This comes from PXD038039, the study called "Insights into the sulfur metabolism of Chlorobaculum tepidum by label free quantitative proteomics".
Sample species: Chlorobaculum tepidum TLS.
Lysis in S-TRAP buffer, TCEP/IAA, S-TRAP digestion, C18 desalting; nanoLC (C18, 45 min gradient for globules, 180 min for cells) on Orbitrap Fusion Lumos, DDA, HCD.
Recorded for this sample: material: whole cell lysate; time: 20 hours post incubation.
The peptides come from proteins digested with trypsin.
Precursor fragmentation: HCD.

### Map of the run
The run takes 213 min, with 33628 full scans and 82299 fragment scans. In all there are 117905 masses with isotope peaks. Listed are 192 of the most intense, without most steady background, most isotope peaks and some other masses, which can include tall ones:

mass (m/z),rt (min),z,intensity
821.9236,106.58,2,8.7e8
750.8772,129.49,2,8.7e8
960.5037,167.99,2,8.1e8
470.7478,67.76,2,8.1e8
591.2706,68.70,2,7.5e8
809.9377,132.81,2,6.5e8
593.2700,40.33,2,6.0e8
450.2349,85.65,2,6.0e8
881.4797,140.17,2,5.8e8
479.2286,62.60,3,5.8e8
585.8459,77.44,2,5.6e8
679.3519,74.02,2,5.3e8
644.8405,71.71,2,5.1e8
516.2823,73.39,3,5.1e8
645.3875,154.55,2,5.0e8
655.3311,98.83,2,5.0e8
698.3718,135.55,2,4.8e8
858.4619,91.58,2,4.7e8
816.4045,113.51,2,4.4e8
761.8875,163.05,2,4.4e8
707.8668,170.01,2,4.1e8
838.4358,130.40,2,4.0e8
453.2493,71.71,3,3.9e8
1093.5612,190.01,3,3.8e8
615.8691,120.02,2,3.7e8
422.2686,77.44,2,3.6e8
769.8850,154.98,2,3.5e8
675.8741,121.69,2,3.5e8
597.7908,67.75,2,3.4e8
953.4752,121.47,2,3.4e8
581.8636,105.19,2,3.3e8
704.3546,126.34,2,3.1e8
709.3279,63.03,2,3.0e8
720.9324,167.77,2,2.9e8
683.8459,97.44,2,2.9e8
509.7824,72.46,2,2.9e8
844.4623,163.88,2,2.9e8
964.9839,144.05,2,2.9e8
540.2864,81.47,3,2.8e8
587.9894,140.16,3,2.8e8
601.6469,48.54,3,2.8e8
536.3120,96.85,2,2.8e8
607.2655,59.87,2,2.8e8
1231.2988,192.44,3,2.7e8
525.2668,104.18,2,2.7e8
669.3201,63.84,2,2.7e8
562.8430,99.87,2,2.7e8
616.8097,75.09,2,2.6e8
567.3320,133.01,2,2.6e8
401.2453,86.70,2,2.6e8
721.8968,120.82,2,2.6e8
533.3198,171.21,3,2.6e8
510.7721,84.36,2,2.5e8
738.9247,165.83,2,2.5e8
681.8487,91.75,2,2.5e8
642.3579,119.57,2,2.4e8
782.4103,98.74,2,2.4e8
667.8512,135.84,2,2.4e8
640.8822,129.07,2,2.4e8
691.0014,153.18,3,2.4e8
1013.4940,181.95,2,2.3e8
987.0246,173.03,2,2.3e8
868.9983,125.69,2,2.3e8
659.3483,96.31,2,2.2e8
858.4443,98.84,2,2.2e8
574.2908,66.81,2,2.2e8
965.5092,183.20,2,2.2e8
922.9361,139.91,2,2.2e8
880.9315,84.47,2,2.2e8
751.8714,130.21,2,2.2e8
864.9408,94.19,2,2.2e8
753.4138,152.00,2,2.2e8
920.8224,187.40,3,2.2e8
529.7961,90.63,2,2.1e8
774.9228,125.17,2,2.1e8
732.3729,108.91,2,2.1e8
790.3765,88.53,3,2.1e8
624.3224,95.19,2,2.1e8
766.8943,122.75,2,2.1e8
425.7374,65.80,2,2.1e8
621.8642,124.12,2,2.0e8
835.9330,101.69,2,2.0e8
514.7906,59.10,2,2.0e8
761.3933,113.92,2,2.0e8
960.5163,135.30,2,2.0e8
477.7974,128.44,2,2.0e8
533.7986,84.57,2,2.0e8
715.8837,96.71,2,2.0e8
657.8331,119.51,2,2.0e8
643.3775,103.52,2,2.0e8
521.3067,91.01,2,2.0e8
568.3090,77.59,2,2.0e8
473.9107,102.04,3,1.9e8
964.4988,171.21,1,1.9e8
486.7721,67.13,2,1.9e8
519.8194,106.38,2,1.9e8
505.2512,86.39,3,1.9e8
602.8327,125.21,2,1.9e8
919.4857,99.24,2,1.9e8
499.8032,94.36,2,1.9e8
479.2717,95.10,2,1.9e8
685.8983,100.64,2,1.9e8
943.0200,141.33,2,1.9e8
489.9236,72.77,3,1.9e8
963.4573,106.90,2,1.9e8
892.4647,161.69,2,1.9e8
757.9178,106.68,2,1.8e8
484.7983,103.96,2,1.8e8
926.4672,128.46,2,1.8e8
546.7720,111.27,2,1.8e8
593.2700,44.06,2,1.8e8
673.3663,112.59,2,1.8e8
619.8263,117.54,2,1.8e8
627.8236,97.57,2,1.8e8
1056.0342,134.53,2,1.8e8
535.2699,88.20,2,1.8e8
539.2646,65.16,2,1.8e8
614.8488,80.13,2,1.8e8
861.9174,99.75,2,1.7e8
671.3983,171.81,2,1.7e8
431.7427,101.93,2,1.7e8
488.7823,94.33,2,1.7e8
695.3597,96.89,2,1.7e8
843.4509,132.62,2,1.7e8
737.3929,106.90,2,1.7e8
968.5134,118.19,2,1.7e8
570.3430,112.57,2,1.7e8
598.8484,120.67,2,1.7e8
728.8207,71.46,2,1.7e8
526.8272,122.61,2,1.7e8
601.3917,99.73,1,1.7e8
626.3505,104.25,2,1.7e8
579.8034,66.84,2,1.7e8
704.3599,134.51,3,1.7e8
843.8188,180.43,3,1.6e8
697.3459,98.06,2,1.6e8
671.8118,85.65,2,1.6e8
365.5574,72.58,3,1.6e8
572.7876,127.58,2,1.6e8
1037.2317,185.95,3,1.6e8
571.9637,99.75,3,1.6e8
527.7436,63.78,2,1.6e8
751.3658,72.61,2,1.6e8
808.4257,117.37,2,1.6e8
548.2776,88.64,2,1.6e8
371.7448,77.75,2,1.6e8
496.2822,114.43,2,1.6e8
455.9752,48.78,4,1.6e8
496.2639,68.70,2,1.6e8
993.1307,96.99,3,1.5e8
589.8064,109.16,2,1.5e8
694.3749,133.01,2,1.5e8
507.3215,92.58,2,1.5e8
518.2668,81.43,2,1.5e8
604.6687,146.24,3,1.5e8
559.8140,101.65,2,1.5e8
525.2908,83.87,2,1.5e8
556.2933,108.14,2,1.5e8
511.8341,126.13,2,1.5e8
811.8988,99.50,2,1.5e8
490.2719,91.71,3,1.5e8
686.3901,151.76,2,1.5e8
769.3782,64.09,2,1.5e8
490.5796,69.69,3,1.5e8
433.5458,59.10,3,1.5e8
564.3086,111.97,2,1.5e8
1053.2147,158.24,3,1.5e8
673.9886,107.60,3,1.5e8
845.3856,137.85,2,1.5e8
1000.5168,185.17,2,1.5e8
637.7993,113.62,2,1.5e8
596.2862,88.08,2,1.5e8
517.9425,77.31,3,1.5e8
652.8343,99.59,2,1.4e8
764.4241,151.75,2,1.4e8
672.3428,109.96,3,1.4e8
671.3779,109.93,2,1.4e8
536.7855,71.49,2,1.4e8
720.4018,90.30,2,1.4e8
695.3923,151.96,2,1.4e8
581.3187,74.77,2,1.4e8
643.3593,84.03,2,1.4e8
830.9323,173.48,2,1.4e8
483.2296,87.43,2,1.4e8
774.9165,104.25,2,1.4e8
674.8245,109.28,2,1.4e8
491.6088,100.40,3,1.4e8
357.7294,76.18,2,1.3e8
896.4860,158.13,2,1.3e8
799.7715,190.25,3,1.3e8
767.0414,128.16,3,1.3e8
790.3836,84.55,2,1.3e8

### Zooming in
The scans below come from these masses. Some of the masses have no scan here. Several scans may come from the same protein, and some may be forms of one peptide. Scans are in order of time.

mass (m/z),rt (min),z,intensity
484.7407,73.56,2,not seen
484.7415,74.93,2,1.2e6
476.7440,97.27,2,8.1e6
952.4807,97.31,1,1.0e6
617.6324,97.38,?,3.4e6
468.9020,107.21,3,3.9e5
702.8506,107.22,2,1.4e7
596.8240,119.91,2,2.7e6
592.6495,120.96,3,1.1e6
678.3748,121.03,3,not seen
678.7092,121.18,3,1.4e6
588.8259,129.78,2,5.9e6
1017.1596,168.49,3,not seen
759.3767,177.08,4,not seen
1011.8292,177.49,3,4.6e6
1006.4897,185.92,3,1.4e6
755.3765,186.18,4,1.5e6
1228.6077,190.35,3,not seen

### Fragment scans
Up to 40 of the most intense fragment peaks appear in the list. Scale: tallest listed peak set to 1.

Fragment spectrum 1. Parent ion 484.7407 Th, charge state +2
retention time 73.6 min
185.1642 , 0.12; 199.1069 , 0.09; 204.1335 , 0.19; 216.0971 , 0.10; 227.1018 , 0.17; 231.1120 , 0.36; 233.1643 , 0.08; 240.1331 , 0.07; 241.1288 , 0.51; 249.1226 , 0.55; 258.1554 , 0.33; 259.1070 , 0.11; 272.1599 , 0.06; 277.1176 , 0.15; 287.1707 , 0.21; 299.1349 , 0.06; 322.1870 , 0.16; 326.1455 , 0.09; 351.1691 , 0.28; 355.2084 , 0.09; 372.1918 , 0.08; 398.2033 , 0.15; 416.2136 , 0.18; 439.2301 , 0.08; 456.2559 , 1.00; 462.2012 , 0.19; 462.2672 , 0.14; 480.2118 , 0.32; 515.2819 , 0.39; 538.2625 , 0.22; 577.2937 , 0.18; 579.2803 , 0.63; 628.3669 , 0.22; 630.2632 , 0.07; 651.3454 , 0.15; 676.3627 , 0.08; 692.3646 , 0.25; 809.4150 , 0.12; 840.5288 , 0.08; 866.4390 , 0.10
Peptide: EFIVEM(ox)GK
Match confidence: 99%
From: Deoxyhypusine synthase-like protein (CT0011, Q8KGF7)
Peak labels:
204.1335 y2
351.1691 y3
480.2118 y4
579.2803 y5
692.3646 y6
277.1176 b2
287.1707 y3-CH4SO
416.2136 y4-CH4SO
462.2012 y4-H2O
515.2819 y5-CH4SO
628.3669 y6-CH4SO
259.1070 b2-H2O
372.1918 b3-H2O
249.1226 a2

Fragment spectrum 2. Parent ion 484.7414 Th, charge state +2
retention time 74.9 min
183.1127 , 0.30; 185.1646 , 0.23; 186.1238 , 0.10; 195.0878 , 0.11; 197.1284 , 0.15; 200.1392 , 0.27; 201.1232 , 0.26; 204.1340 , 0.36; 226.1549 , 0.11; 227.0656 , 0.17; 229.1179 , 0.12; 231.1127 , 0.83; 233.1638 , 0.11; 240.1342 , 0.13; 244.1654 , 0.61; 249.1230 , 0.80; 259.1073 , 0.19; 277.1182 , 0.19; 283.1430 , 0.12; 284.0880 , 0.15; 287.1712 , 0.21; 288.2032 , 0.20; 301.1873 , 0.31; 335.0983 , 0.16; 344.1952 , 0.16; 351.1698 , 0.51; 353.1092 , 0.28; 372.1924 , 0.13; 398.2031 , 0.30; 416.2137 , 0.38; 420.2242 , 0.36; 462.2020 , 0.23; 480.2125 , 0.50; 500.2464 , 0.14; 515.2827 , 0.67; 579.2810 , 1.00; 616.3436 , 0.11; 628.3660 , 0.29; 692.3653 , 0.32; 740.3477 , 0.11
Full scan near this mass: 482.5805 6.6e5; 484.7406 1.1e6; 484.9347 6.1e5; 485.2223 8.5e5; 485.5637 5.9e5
Same precursor as scan 1. The peaks in common include that scan's b2, y2, y3, y4, y5 and y6.
Peptide: EFIVEM(ox)GK
Match confidence: 99%
From: Deoxyhypusine synthase-like protein (CT0011, Q8KGF7)
Peak labels:
204.1340 y2
351.1698 y3
480.2125 y4
579.2810 y5
692.3653 y6
420.2242 y7 2+
277.1182 b2
186.1238 y2-H2O
287.1712 y3-CH4SO
416.2137 y4-CH4SO
462.2020 y4-H2O
515.2827 y5-CH4SO
628.3660 y6-CH4SO
259.1073 b2-H2O
372.1924 b3-H2O
249.1230 a2

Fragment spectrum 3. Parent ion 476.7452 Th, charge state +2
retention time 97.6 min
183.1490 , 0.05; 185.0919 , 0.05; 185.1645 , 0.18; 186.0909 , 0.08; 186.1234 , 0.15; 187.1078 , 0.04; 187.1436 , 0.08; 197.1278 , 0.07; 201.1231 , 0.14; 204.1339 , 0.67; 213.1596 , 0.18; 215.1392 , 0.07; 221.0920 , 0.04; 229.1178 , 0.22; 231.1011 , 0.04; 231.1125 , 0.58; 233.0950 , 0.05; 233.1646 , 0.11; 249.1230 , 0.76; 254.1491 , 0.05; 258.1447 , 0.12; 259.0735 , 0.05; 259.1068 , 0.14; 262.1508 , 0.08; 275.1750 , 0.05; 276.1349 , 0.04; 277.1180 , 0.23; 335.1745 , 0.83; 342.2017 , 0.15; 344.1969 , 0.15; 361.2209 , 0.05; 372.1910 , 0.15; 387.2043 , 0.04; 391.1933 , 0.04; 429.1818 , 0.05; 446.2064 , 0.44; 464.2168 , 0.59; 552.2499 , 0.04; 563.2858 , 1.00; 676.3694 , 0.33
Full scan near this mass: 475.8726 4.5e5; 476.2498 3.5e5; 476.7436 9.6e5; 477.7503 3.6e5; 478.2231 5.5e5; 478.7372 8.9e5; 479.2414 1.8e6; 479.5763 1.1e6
Relative to scan 1, the neutral mass is about 15.99 Da lighter. Recurring here: scan 1's b2 and y2. Shifted by that mass: that scan's y3 to 335.1745, y4 to 464.2168, y5 to 563.2858, y6 to 676.3694.
Peptide: EFIVEMGK
Match confidence: 99%
From: Deoxyhypusine synthase-like protein (CT0011, Q8KGF7)
Peak labels:
204.1339 y2
335.1745 y3
464.2168 y4
563.2858 y5
676.3694 y6
277.1180 b2
186.1234 y2-H2O
187.1078 y2-NH3
446.2064 y4-H2O
259.1068 b2-H2O
372.1910 b3-H2O
249.1230 a2
185.1645 IV-CO internal
201.1231 VE-CO internal
213.1596 IV internal
229.1178 VE internal
342.2017 IVE internal

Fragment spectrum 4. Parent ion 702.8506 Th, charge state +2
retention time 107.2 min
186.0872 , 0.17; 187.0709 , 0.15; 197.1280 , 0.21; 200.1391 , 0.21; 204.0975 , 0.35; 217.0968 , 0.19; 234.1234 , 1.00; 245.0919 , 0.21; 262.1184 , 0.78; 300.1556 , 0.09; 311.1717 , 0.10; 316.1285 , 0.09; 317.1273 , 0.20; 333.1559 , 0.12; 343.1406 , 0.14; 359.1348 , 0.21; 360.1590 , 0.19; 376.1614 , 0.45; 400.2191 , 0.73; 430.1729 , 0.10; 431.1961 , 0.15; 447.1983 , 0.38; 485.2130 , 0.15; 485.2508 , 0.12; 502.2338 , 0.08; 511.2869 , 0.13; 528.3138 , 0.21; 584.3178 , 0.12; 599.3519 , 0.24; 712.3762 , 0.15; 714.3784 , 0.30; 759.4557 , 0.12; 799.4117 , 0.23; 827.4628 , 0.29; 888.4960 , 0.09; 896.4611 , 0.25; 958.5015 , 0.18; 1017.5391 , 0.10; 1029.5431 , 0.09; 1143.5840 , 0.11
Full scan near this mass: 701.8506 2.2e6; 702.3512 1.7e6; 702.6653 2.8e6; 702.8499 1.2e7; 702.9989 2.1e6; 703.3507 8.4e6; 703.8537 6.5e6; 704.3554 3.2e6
Peptide: NFNAMLDAKPVNA
Match confidence: 99%
From: Deoxyhypusine synthase-like protein (CT0011, Q8KGF7)
Peak labels:
204.0975 y2
400.2191 y4
528.3138 y5
599.3519 y6
714.3784 y7
827.4628 y8
958.5015 y9
1029.5431 y10
1143.5840 y11
262.1184 b2
376.1614 b3
447.1983 b4
186.0872 y2-H2O
187.0709 y2-NH3
511.2869 y5-NH3
245.0919 b2-NH3
359.1348 b3-NH3
430.1729 b4-NH3
234.1234 a2
197.1280 PV internal
200.1391 AK internal
300.1556 LDA internal
311.1717 PVN internal
317.1273 NAM internal
333.1559 FNA internal
360.1590 MLD internal
431.1961 AMLD internal

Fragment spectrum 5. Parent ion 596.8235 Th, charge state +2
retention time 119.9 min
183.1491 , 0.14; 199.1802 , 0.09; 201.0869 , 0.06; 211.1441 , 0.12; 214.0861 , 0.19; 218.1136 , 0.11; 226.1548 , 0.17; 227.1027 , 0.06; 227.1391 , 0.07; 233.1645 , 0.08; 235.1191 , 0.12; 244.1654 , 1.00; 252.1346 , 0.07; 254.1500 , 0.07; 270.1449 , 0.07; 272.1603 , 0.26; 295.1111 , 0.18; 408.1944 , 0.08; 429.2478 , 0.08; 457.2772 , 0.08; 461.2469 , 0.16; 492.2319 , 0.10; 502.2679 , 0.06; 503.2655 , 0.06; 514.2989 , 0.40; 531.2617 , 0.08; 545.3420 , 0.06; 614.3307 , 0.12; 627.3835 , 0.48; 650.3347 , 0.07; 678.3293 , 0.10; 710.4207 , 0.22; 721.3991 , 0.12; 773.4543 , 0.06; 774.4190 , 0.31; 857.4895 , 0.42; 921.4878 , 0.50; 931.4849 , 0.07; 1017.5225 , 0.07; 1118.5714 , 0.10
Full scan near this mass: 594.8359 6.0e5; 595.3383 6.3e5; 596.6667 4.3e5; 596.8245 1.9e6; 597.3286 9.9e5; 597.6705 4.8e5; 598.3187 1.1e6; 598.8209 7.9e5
Peptide: TGIFM(ox)IGGGVPK
Match confidence: 99%
From: Deoxyhypusine synthase-like protein (CT0011, Q8KGF7)
Peak labels:
244.1654 y2
457.2772 y5
514.2989 y6
627.3835 y7
774.4190 y8
921.4878 y9
461.2469 y9 2+
272.1603 b3
226.1548 y2-H2O
227.1391 y2-NH3
710.4207 y8-CH4SO
857.4895 y9-CH4SO
429.2478 y9-CH4SO 2+
254.1500 b3-H2O
502.2679 b5-CH4SO
295.1111 FM(ox) internal
408.1944 IFM(ox) internal

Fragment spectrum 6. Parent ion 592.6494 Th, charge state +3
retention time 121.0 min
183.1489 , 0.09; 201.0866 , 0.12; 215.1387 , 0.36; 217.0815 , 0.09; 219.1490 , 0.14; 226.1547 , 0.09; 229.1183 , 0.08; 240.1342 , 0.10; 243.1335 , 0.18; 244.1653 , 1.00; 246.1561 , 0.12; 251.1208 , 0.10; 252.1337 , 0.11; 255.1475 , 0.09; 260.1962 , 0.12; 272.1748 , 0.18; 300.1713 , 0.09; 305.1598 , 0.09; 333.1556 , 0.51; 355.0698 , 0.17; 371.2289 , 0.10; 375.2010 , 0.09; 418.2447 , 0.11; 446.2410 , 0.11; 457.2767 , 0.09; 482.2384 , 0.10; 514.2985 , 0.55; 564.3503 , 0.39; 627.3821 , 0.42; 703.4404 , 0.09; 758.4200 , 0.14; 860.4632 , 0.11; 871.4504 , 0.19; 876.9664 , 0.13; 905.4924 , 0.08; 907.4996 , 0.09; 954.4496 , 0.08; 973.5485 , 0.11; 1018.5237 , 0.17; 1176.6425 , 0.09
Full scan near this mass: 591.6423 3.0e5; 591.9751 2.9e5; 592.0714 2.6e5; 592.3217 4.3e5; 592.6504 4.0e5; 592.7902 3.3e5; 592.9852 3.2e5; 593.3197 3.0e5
Relative to scan 5, the neutral mass is about 583.29 Da heavier. Shared peaks include scan 5's y2, y5, y6 and y7.
Peptide: IENDKTGIFMIGGGVPK
Match confidence: 99%
From: Deoxyhypusine synthase-like protein (CT0011, Q8KGF7)
Peak labels:
244.1653 y2
457.2767 y5
514.2985 y6
627.3821 y7
758.4200 y8
905.4924 y9
1176.6425 y12
243.1335 b2
871.4504 b8
1018.5237 b9
226.1547 y2-H2O
215.1387 a2

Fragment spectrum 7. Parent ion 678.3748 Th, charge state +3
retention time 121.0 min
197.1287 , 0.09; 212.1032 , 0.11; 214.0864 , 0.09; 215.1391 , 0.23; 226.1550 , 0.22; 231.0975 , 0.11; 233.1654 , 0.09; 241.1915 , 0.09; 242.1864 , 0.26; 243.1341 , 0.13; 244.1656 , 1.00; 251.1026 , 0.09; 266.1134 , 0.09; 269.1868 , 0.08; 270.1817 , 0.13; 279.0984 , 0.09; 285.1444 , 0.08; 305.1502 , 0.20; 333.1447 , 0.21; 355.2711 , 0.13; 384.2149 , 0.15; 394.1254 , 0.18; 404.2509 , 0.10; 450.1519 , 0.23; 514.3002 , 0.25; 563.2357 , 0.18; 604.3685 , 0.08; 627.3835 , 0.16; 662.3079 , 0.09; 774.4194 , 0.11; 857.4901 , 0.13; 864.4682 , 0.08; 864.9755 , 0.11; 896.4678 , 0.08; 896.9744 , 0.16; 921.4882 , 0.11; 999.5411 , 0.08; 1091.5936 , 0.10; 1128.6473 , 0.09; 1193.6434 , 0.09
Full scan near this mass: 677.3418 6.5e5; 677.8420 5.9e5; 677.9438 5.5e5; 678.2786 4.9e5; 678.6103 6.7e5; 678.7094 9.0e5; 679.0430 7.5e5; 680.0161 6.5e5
Against scan 5, the neutral mass is about 840.47 Da heavier. The peaks in common include that scan's y2, y6, y7, y8 and y9.
Peptide: IKIENDKTGIFM(ox)IGGGVPK
Match confidence: 99%
From: Deoxyhypusine synthase-like protein (CT0011, Q8KGF7)
Peak labels:
244.1656 y2
514.3002 y6
627.3835 y7
774.4194 y8
921.4882 y9
1091.5936 y11
896.4678 y17 2+
242.1864 b2
355.2711 b3
999.5411 b9
226.1550 y2-H2O
857.4901 y9-CH4SO
1128.6473 y12-CH4SO
864.4682 y17-CH4SO 2+
864.9755 y17-CH4SO 2+ 13C
896.9744 y17 2+ 13C

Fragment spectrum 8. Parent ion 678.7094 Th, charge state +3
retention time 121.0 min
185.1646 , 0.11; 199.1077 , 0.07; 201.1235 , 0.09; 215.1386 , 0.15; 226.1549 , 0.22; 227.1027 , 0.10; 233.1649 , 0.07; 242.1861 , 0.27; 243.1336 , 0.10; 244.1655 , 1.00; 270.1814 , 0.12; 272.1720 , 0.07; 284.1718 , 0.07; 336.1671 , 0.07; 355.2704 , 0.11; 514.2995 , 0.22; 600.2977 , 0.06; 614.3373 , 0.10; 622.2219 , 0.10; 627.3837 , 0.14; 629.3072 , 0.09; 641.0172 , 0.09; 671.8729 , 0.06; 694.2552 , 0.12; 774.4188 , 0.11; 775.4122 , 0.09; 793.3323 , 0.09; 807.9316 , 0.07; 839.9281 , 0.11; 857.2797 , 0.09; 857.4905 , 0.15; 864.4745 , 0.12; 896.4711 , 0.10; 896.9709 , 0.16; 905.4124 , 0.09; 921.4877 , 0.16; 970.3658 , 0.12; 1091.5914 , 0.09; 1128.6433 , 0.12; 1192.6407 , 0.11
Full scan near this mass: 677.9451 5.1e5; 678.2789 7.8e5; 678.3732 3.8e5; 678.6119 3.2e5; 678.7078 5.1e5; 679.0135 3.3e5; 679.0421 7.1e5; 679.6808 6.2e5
Peptide: IKIENDKTGIFM(ox)IGGGVPK isolated at M+1
Match confidence: 99%
From: Deoxyhypusine synthase-like protein (CT0011, Q8KGF7)
Peak labels:
244.1655 y2
514.2995 y6
627.3837 y7
774.4188 y8
921.4877 y9
1091.5914 y11
1192.6407 y12
775.4122 y15 2+
839.9281 y16 2+
896.4711 y17 2+
242.1861 b2
355.2704 b3
226.1549 y2-H2O
857.4905 y9-CH4SO
1128.6433 y12-CH4SO
807.9316 y16-CH4SO 2+
864.4745 y17-CH4SO 2+
215.1386 IE-CO internal
243.1336 IE internal
896.9709 y17 2+ 13C

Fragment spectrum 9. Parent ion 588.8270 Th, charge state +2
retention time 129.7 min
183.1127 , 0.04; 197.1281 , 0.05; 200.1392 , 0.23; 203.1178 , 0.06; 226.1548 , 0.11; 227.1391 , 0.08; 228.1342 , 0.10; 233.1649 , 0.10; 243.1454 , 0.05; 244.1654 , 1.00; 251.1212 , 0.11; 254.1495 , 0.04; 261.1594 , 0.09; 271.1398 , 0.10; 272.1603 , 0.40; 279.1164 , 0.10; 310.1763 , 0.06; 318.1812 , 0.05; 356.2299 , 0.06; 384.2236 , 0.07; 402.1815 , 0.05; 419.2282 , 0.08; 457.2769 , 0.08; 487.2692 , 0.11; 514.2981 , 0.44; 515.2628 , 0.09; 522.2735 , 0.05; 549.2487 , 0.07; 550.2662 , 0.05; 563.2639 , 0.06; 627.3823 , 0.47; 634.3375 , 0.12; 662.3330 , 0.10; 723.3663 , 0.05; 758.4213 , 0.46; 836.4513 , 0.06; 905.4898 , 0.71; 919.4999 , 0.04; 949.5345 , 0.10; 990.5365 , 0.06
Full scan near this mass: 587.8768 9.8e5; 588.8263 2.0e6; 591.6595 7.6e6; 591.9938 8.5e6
Against scan 5, the neutral mass is about 15.99 Da lighter. Shared peaks include scan 5's b3, y2, y5, y6 and y7. Shifted by that mass: that scan's y8 to 758.4213, y9 to 905.4898.
Peptide: TGIFMIGGGVPK
Match confidence: 99%
From: Deoxyhypusine synthase-like protein (CT0011, Q8KGF7)
Peak labels:
244.1654 y2
457.2769 y5
514.2981 y6
627.3823 y7
758.4213 y8
905.4898 y9
272.1603 b3
419.2282 b4
550.2662 b5
226.1548 y2-H2O
227.1391 y2-NH3
254.1495 b3-H2O
522.2735 a5
197.1281 VP internal
228.1342 IGG internal
233.1649 IF-CO internal
251.1212 FM-CO internal
261.1594 IF internal
271.1398 GGGV internal
279.1164 FM internal
318.1812 GIF internal

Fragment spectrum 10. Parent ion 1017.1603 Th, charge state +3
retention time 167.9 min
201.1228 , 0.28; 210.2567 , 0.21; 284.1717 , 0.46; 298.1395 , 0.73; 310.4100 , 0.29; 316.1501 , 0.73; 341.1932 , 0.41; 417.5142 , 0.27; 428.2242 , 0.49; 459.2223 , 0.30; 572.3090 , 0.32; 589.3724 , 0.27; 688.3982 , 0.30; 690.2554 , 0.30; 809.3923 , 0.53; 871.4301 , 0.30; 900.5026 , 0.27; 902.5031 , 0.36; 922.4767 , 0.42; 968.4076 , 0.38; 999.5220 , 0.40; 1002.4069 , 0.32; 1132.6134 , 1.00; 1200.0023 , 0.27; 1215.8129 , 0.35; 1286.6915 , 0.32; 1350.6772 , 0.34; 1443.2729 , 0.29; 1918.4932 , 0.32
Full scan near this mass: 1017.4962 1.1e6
Peptide: VDTVYEQM(ox)VFAEATVAM(ox)PLIAGYAYHK
Match confidence: 60%
From: Deoxyhypusine synthase-like protein (CT0011, Q8KGF7), if the peptide is right
Peak labels:
284.1717 y2
809.3923 y7
922.4767 y8
1132.6134 y10
1350.6772 y12
316.1501 b3
1286.6915 y12-CH4SO
298.1395 b3-H2O

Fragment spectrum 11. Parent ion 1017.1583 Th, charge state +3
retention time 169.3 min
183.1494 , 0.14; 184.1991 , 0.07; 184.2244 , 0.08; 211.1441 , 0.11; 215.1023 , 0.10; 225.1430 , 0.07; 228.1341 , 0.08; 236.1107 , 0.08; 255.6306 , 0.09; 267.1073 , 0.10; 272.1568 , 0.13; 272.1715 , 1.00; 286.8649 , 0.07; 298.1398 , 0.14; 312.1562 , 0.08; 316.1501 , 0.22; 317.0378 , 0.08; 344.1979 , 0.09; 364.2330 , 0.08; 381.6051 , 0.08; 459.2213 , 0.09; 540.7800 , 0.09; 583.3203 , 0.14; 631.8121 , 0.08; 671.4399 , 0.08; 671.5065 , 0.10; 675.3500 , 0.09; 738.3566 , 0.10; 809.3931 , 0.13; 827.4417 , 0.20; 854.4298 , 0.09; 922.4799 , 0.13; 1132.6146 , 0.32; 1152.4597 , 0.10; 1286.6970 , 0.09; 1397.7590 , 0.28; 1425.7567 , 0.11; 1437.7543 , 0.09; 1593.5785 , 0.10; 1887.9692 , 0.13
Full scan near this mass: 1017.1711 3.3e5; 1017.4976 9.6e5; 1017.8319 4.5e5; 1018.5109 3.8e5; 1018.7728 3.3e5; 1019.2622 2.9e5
Peptide: VDTVYEQM(ox)VFAEATVAM(ox)PLIAGYAYHK
Match confidence: 60%
From: Deoxyhypusine synthase-like protein (CT0011, Q8KGF7), if the peptide is right
Peak labels:
738.3566 y6
809.3931 y7
922.4799 y8
1132.6146 y10
215.1023 b2
316.1501 b3
631.8121 y11-NH3 2+
1286.6970 y12-CH4SO
298.1398 b3-H2O

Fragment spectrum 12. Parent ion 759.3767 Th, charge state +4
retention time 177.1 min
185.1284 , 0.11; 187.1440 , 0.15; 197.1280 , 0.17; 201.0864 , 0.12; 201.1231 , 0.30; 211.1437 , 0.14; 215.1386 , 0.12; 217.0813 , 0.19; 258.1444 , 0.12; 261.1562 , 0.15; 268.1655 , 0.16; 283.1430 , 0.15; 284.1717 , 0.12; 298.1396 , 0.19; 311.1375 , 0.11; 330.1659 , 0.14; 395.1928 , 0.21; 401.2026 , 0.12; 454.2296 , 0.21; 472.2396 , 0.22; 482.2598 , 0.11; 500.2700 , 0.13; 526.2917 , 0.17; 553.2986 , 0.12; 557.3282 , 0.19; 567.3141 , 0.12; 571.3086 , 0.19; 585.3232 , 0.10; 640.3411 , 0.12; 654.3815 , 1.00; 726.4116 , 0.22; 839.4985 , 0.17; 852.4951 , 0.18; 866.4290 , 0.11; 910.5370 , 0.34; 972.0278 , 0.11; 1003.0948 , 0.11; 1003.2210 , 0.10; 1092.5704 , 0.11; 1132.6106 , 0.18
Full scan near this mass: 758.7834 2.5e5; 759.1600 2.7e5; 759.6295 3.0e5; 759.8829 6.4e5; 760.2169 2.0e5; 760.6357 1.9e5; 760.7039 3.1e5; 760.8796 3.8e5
Peptide: VDTVYEQMVFAEATVAM(ox)PLIAGYAYHK isolated at M+1
Match confidence: 30%
Other possibilities: VDTVYEQM(ox)VFAEATVAMPLIAGYAYHK isolated at M+1 (confidence 20%)
From: Deoxyhypusine synthase-like protein (CT0011, Q8KGF7), if the peptide is right
Peak labels under the best match:
284.1717 y2
1132.6106 y10
640.3411 y11 2+
298.1396 b3-H2O

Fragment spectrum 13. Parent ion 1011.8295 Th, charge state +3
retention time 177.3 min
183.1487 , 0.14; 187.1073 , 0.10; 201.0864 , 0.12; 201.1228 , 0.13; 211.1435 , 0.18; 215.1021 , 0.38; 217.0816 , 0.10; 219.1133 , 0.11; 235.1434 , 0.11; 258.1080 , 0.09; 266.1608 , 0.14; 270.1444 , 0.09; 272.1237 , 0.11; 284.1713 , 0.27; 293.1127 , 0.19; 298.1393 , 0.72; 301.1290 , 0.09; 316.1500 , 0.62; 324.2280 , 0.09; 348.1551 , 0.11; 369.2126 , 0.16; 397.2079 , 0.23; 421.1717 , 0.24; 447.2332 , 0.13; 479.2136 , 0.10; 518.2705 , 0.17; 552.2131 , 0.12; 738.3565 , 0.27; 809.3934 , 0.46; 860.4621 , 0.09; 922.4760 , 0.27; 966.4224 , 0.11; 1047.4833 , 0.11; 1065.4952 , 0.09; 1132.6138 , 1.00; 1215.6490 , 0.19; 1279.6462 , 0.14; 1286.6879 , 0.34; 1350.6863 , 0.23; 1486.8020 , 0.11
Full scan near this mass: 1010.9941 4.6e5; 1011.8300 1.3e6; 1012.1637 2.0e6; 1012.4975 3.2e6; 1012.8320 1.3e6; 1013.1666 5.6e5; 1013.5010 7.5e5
Peptide: VDTVYEQMVFAEATVAM(ox)PLIAGYAYHK
Match confidence: 99%
From: Deoxyhypusine synthase-like protein (CT0011, Q8KGF7)
Peak labels:
284.1713 y2
447.2332 y3
518.2705 y4
738.3565 y6
809.3934 y7
922.4760 y8
1132.6138 y10
1279.6462 y11
1350.6863 y12
215.1021 b2
316.1500 b3
966.4224 b8
1065.4952 b9
266.1608 y2-H2O
1215.6490 y11-CH4SO
1286.6879 y12-CH4SO
1486.8020 y14-CH4SO
298.1393 b3-H2O
397.2079 b4-H2O
1047.4833 b9-H2O
187.1073 a2
183.1487 PL-CO internal
201.0864 AE internal
201.1228 TV internal
211.1435 PL internal
217.0816 DT internal
219.1133 FA internal
258.1080 EQ internal
272.1237 AEA internal
293.1127 YE internal
301.1290 YH internal
324.2280 PLI internal
348.1551 FAE internal
421.1717 YEQ internal
479.2136 DTVY internal
552.2131 YEQM internal

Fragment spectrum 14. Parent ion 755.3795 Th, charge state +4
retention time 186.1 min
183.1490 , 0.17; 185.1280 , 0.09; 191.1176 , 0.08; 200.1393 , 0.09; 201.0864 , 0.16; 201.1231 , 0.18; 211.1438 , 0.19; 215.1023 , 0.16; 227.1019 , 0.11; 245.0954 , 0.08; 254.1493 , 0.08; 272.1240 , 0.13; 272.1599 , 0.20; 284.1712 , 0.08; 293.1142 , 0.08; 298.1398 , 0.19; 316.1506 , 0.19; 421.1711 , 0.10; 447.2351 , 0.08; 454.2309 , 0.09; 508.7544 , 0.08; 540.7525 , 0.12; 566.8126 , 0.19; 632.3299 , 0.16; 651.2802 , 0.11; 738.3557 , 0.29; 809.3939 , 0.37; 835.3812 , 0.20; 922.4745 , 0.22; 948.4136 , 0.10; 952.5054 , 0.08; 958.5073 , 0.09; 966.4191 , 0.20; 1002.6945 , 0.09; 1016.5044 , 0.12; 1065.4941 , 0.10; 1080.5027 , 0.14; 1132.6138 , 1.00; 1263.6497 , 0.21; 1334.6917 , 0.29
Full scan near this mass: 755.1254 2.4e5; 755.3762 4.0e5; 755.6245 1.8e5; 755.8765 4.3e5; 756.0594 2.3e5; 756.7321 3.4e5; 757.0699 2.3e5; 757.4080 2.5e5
Peptide: VDTVYEQMVFAEATVAMPLIAGYAYHK isolated at M+1
Match confidence: 99%
From: Deoxyhypusine synthase-like protein (CT0011, Q8KGF7)
Peak labels:
284.1712 y2
447.2351 y3
738.3557 y6
809.3939 y7
922.4745 y8
1132.6138 y10
566.8126 y10 2+
1263.6497 y11
632.3299 y11 2+
1334.6917 y12
215.1023 b2
316.1506 b3
835.3812 b7
966.4191 b8
1065.4941 b9
298.1398 b3-H2O
948.4136 b8-H2O
183.1490 PL-CO internal
185.1280 IA internal
201.0864 AE internal
201.1231 TV internal
211.1438 PL internal
254.1493 ATV-H2O internal
272.1240 AEA internal
272.1599 ATV internal
293.1142 YE internal
421.1711 YEQ internal

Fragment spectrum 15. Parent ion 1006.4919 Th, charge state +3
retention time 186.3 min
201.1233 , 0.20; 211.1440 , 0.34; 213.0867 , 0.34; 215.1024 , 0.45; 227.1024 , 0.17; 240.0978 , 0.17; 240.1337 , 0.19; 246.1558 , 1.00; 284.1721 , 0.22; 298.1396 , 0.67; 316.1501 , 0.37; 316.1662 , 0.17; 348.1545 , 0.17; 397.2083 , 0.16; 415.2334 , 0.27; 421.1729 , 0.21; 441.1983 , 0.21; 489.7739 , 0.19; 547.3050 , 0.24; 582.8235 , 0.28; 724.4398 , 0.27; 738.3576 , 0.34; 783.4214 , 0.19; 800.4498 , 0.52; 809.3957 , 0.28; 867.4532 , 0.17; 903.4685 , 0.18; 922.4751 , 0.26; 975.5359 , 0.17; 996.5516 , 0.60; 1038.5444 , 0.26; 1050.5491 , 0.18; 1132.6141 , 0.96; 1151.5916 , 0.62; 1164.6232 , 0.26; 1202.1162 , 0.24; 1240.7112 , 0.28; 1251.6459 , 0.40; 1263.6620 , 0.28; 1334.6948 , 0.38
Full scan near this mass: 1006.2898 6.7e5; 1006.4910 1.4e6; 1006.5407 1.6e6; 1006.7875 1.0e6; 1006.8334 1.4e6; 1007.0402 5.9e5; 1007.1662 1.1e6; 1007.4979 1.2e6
Against scan 13, this peptide measures about 16.01 Da lighter. Shared peaks include that scan's b2, b3, y2, y6, y7, y8 and y10. Moved by the same mass: that scan's y12 to 1334.6948.
Peptide: VDTVYEQMVFAEATVAMPLIAGYAYHK
Match confidence: 90%
From: Deoxyhypusine synthase-like protein (CT0011, Q8KGF7)
Peak labels:
284.1721 y2
738.3576 y6
809.3957 y7
922.4751 y8
1132.6141 y10
1263.6620 y11
1334.6948 y12
903.4685 y17 2+
215.1024 b2
316.1501 b3
298.1396 b3-H2O
397.2083 b4-H2O
348.1545 FAE internal
421.1729 YEQ internal
Apparently also in the isolation window: APFVPLVASNPAVASVVTPESLAAGSAYDLVLDLQNNRR/4 at m/z 1006.29, with b3 316.1662, b4 415.2334, b7 724.4398, y6 800.4498, b10 996.5516, y10 1240.7112

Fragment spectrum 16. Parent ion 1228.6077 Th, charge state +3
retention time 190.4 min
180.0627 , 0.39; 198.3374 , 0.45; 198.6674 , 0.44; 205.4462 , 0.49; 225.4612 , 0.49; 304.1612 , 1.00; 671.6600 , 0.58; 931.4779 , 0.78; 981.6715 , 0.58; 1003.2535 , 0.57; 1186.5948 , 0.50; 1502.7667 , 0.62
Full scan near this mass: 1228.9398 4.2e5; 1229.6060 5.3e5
Peptide: NFTQDIVVAAEVLGYENVSMHTYAVQITVADER isolated at M+1
Match confidence: 55%
From: Deoxyhypusine synthase-like protein (CT0011, Q8KGF7), if the peptide is right
Peak labels:
304.1612 y2
931.4779 y8
1502.7667 y13

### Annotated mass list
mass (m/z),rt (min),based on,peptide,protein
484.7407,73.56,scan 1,EFIVEM(ox)GK,CT0011
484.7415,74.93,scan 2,EFIVEM(ox)GK,CT0011
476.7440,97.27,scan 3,EFIVEMGK,CT0011
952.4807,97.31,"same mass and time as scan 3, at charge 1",EFIVEMGK,CT0011
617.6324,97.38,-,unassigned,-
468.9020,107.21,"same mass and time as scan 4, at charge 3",NFNAMLDAKPVNA,CT0011
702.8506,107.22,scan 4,NFNAMLDAKPVNA,CT0011
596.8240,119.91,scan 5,TGIFM(ox)IGGGVPK,CT0011
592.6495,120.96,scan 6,IENDKTGIFMIGGGVPK,CT0011
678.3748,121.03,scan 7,IKIENDKTGIFM(ox)IGGGVPK,CT0011
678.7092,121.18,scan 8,IKIENDKTGIFM(ox)IGGGVPK isolated at M+1,CT0011
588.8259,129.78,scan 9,TGIFMIGGGVPK,CT0011
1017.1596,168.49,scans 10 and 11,VDTVYEQM(ox)VFAEATVAM(ox)PLIAGYAYHK (uncertain),"CT0011, if the peptide is right"
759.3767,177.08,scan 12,VDTVYEQMVFAEATVAM(ox)PLIAGYAYHK isolated at M+1 (only a guess),"CT0011, if the peptide is right"
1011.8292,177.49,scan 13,VDTVYEQMVFAEATVAM(ox)PLIAGYAYHK,CT0011
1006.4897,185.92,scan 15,VDTVYEQMVFAEATVAMPLIAGYAYHK,CT0011
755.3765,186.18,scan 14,VDTVYEQMVFAEATVAMPLIAGYAYHK isolated at M+1,CT0011
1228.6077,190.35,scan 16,NFTQDIVVAAEVLGYENVSMHTYAVQITVADER isolated at M+1 (uncertain),"CT0011, if the peptide is right"

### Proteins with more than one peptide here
- Scans 1, 2, 3, 4, 5, 6, 7, 8, 9, 13, 14 and 15: 6 peptides of Deoxyhypusine synthase-like protein (CT0011, Q8KGF7). These scans cover residues 163-170, 233-251, 302-328 and 338-350 of its 350 residues. Scans 10, 11, 12 and 16 may belong here too.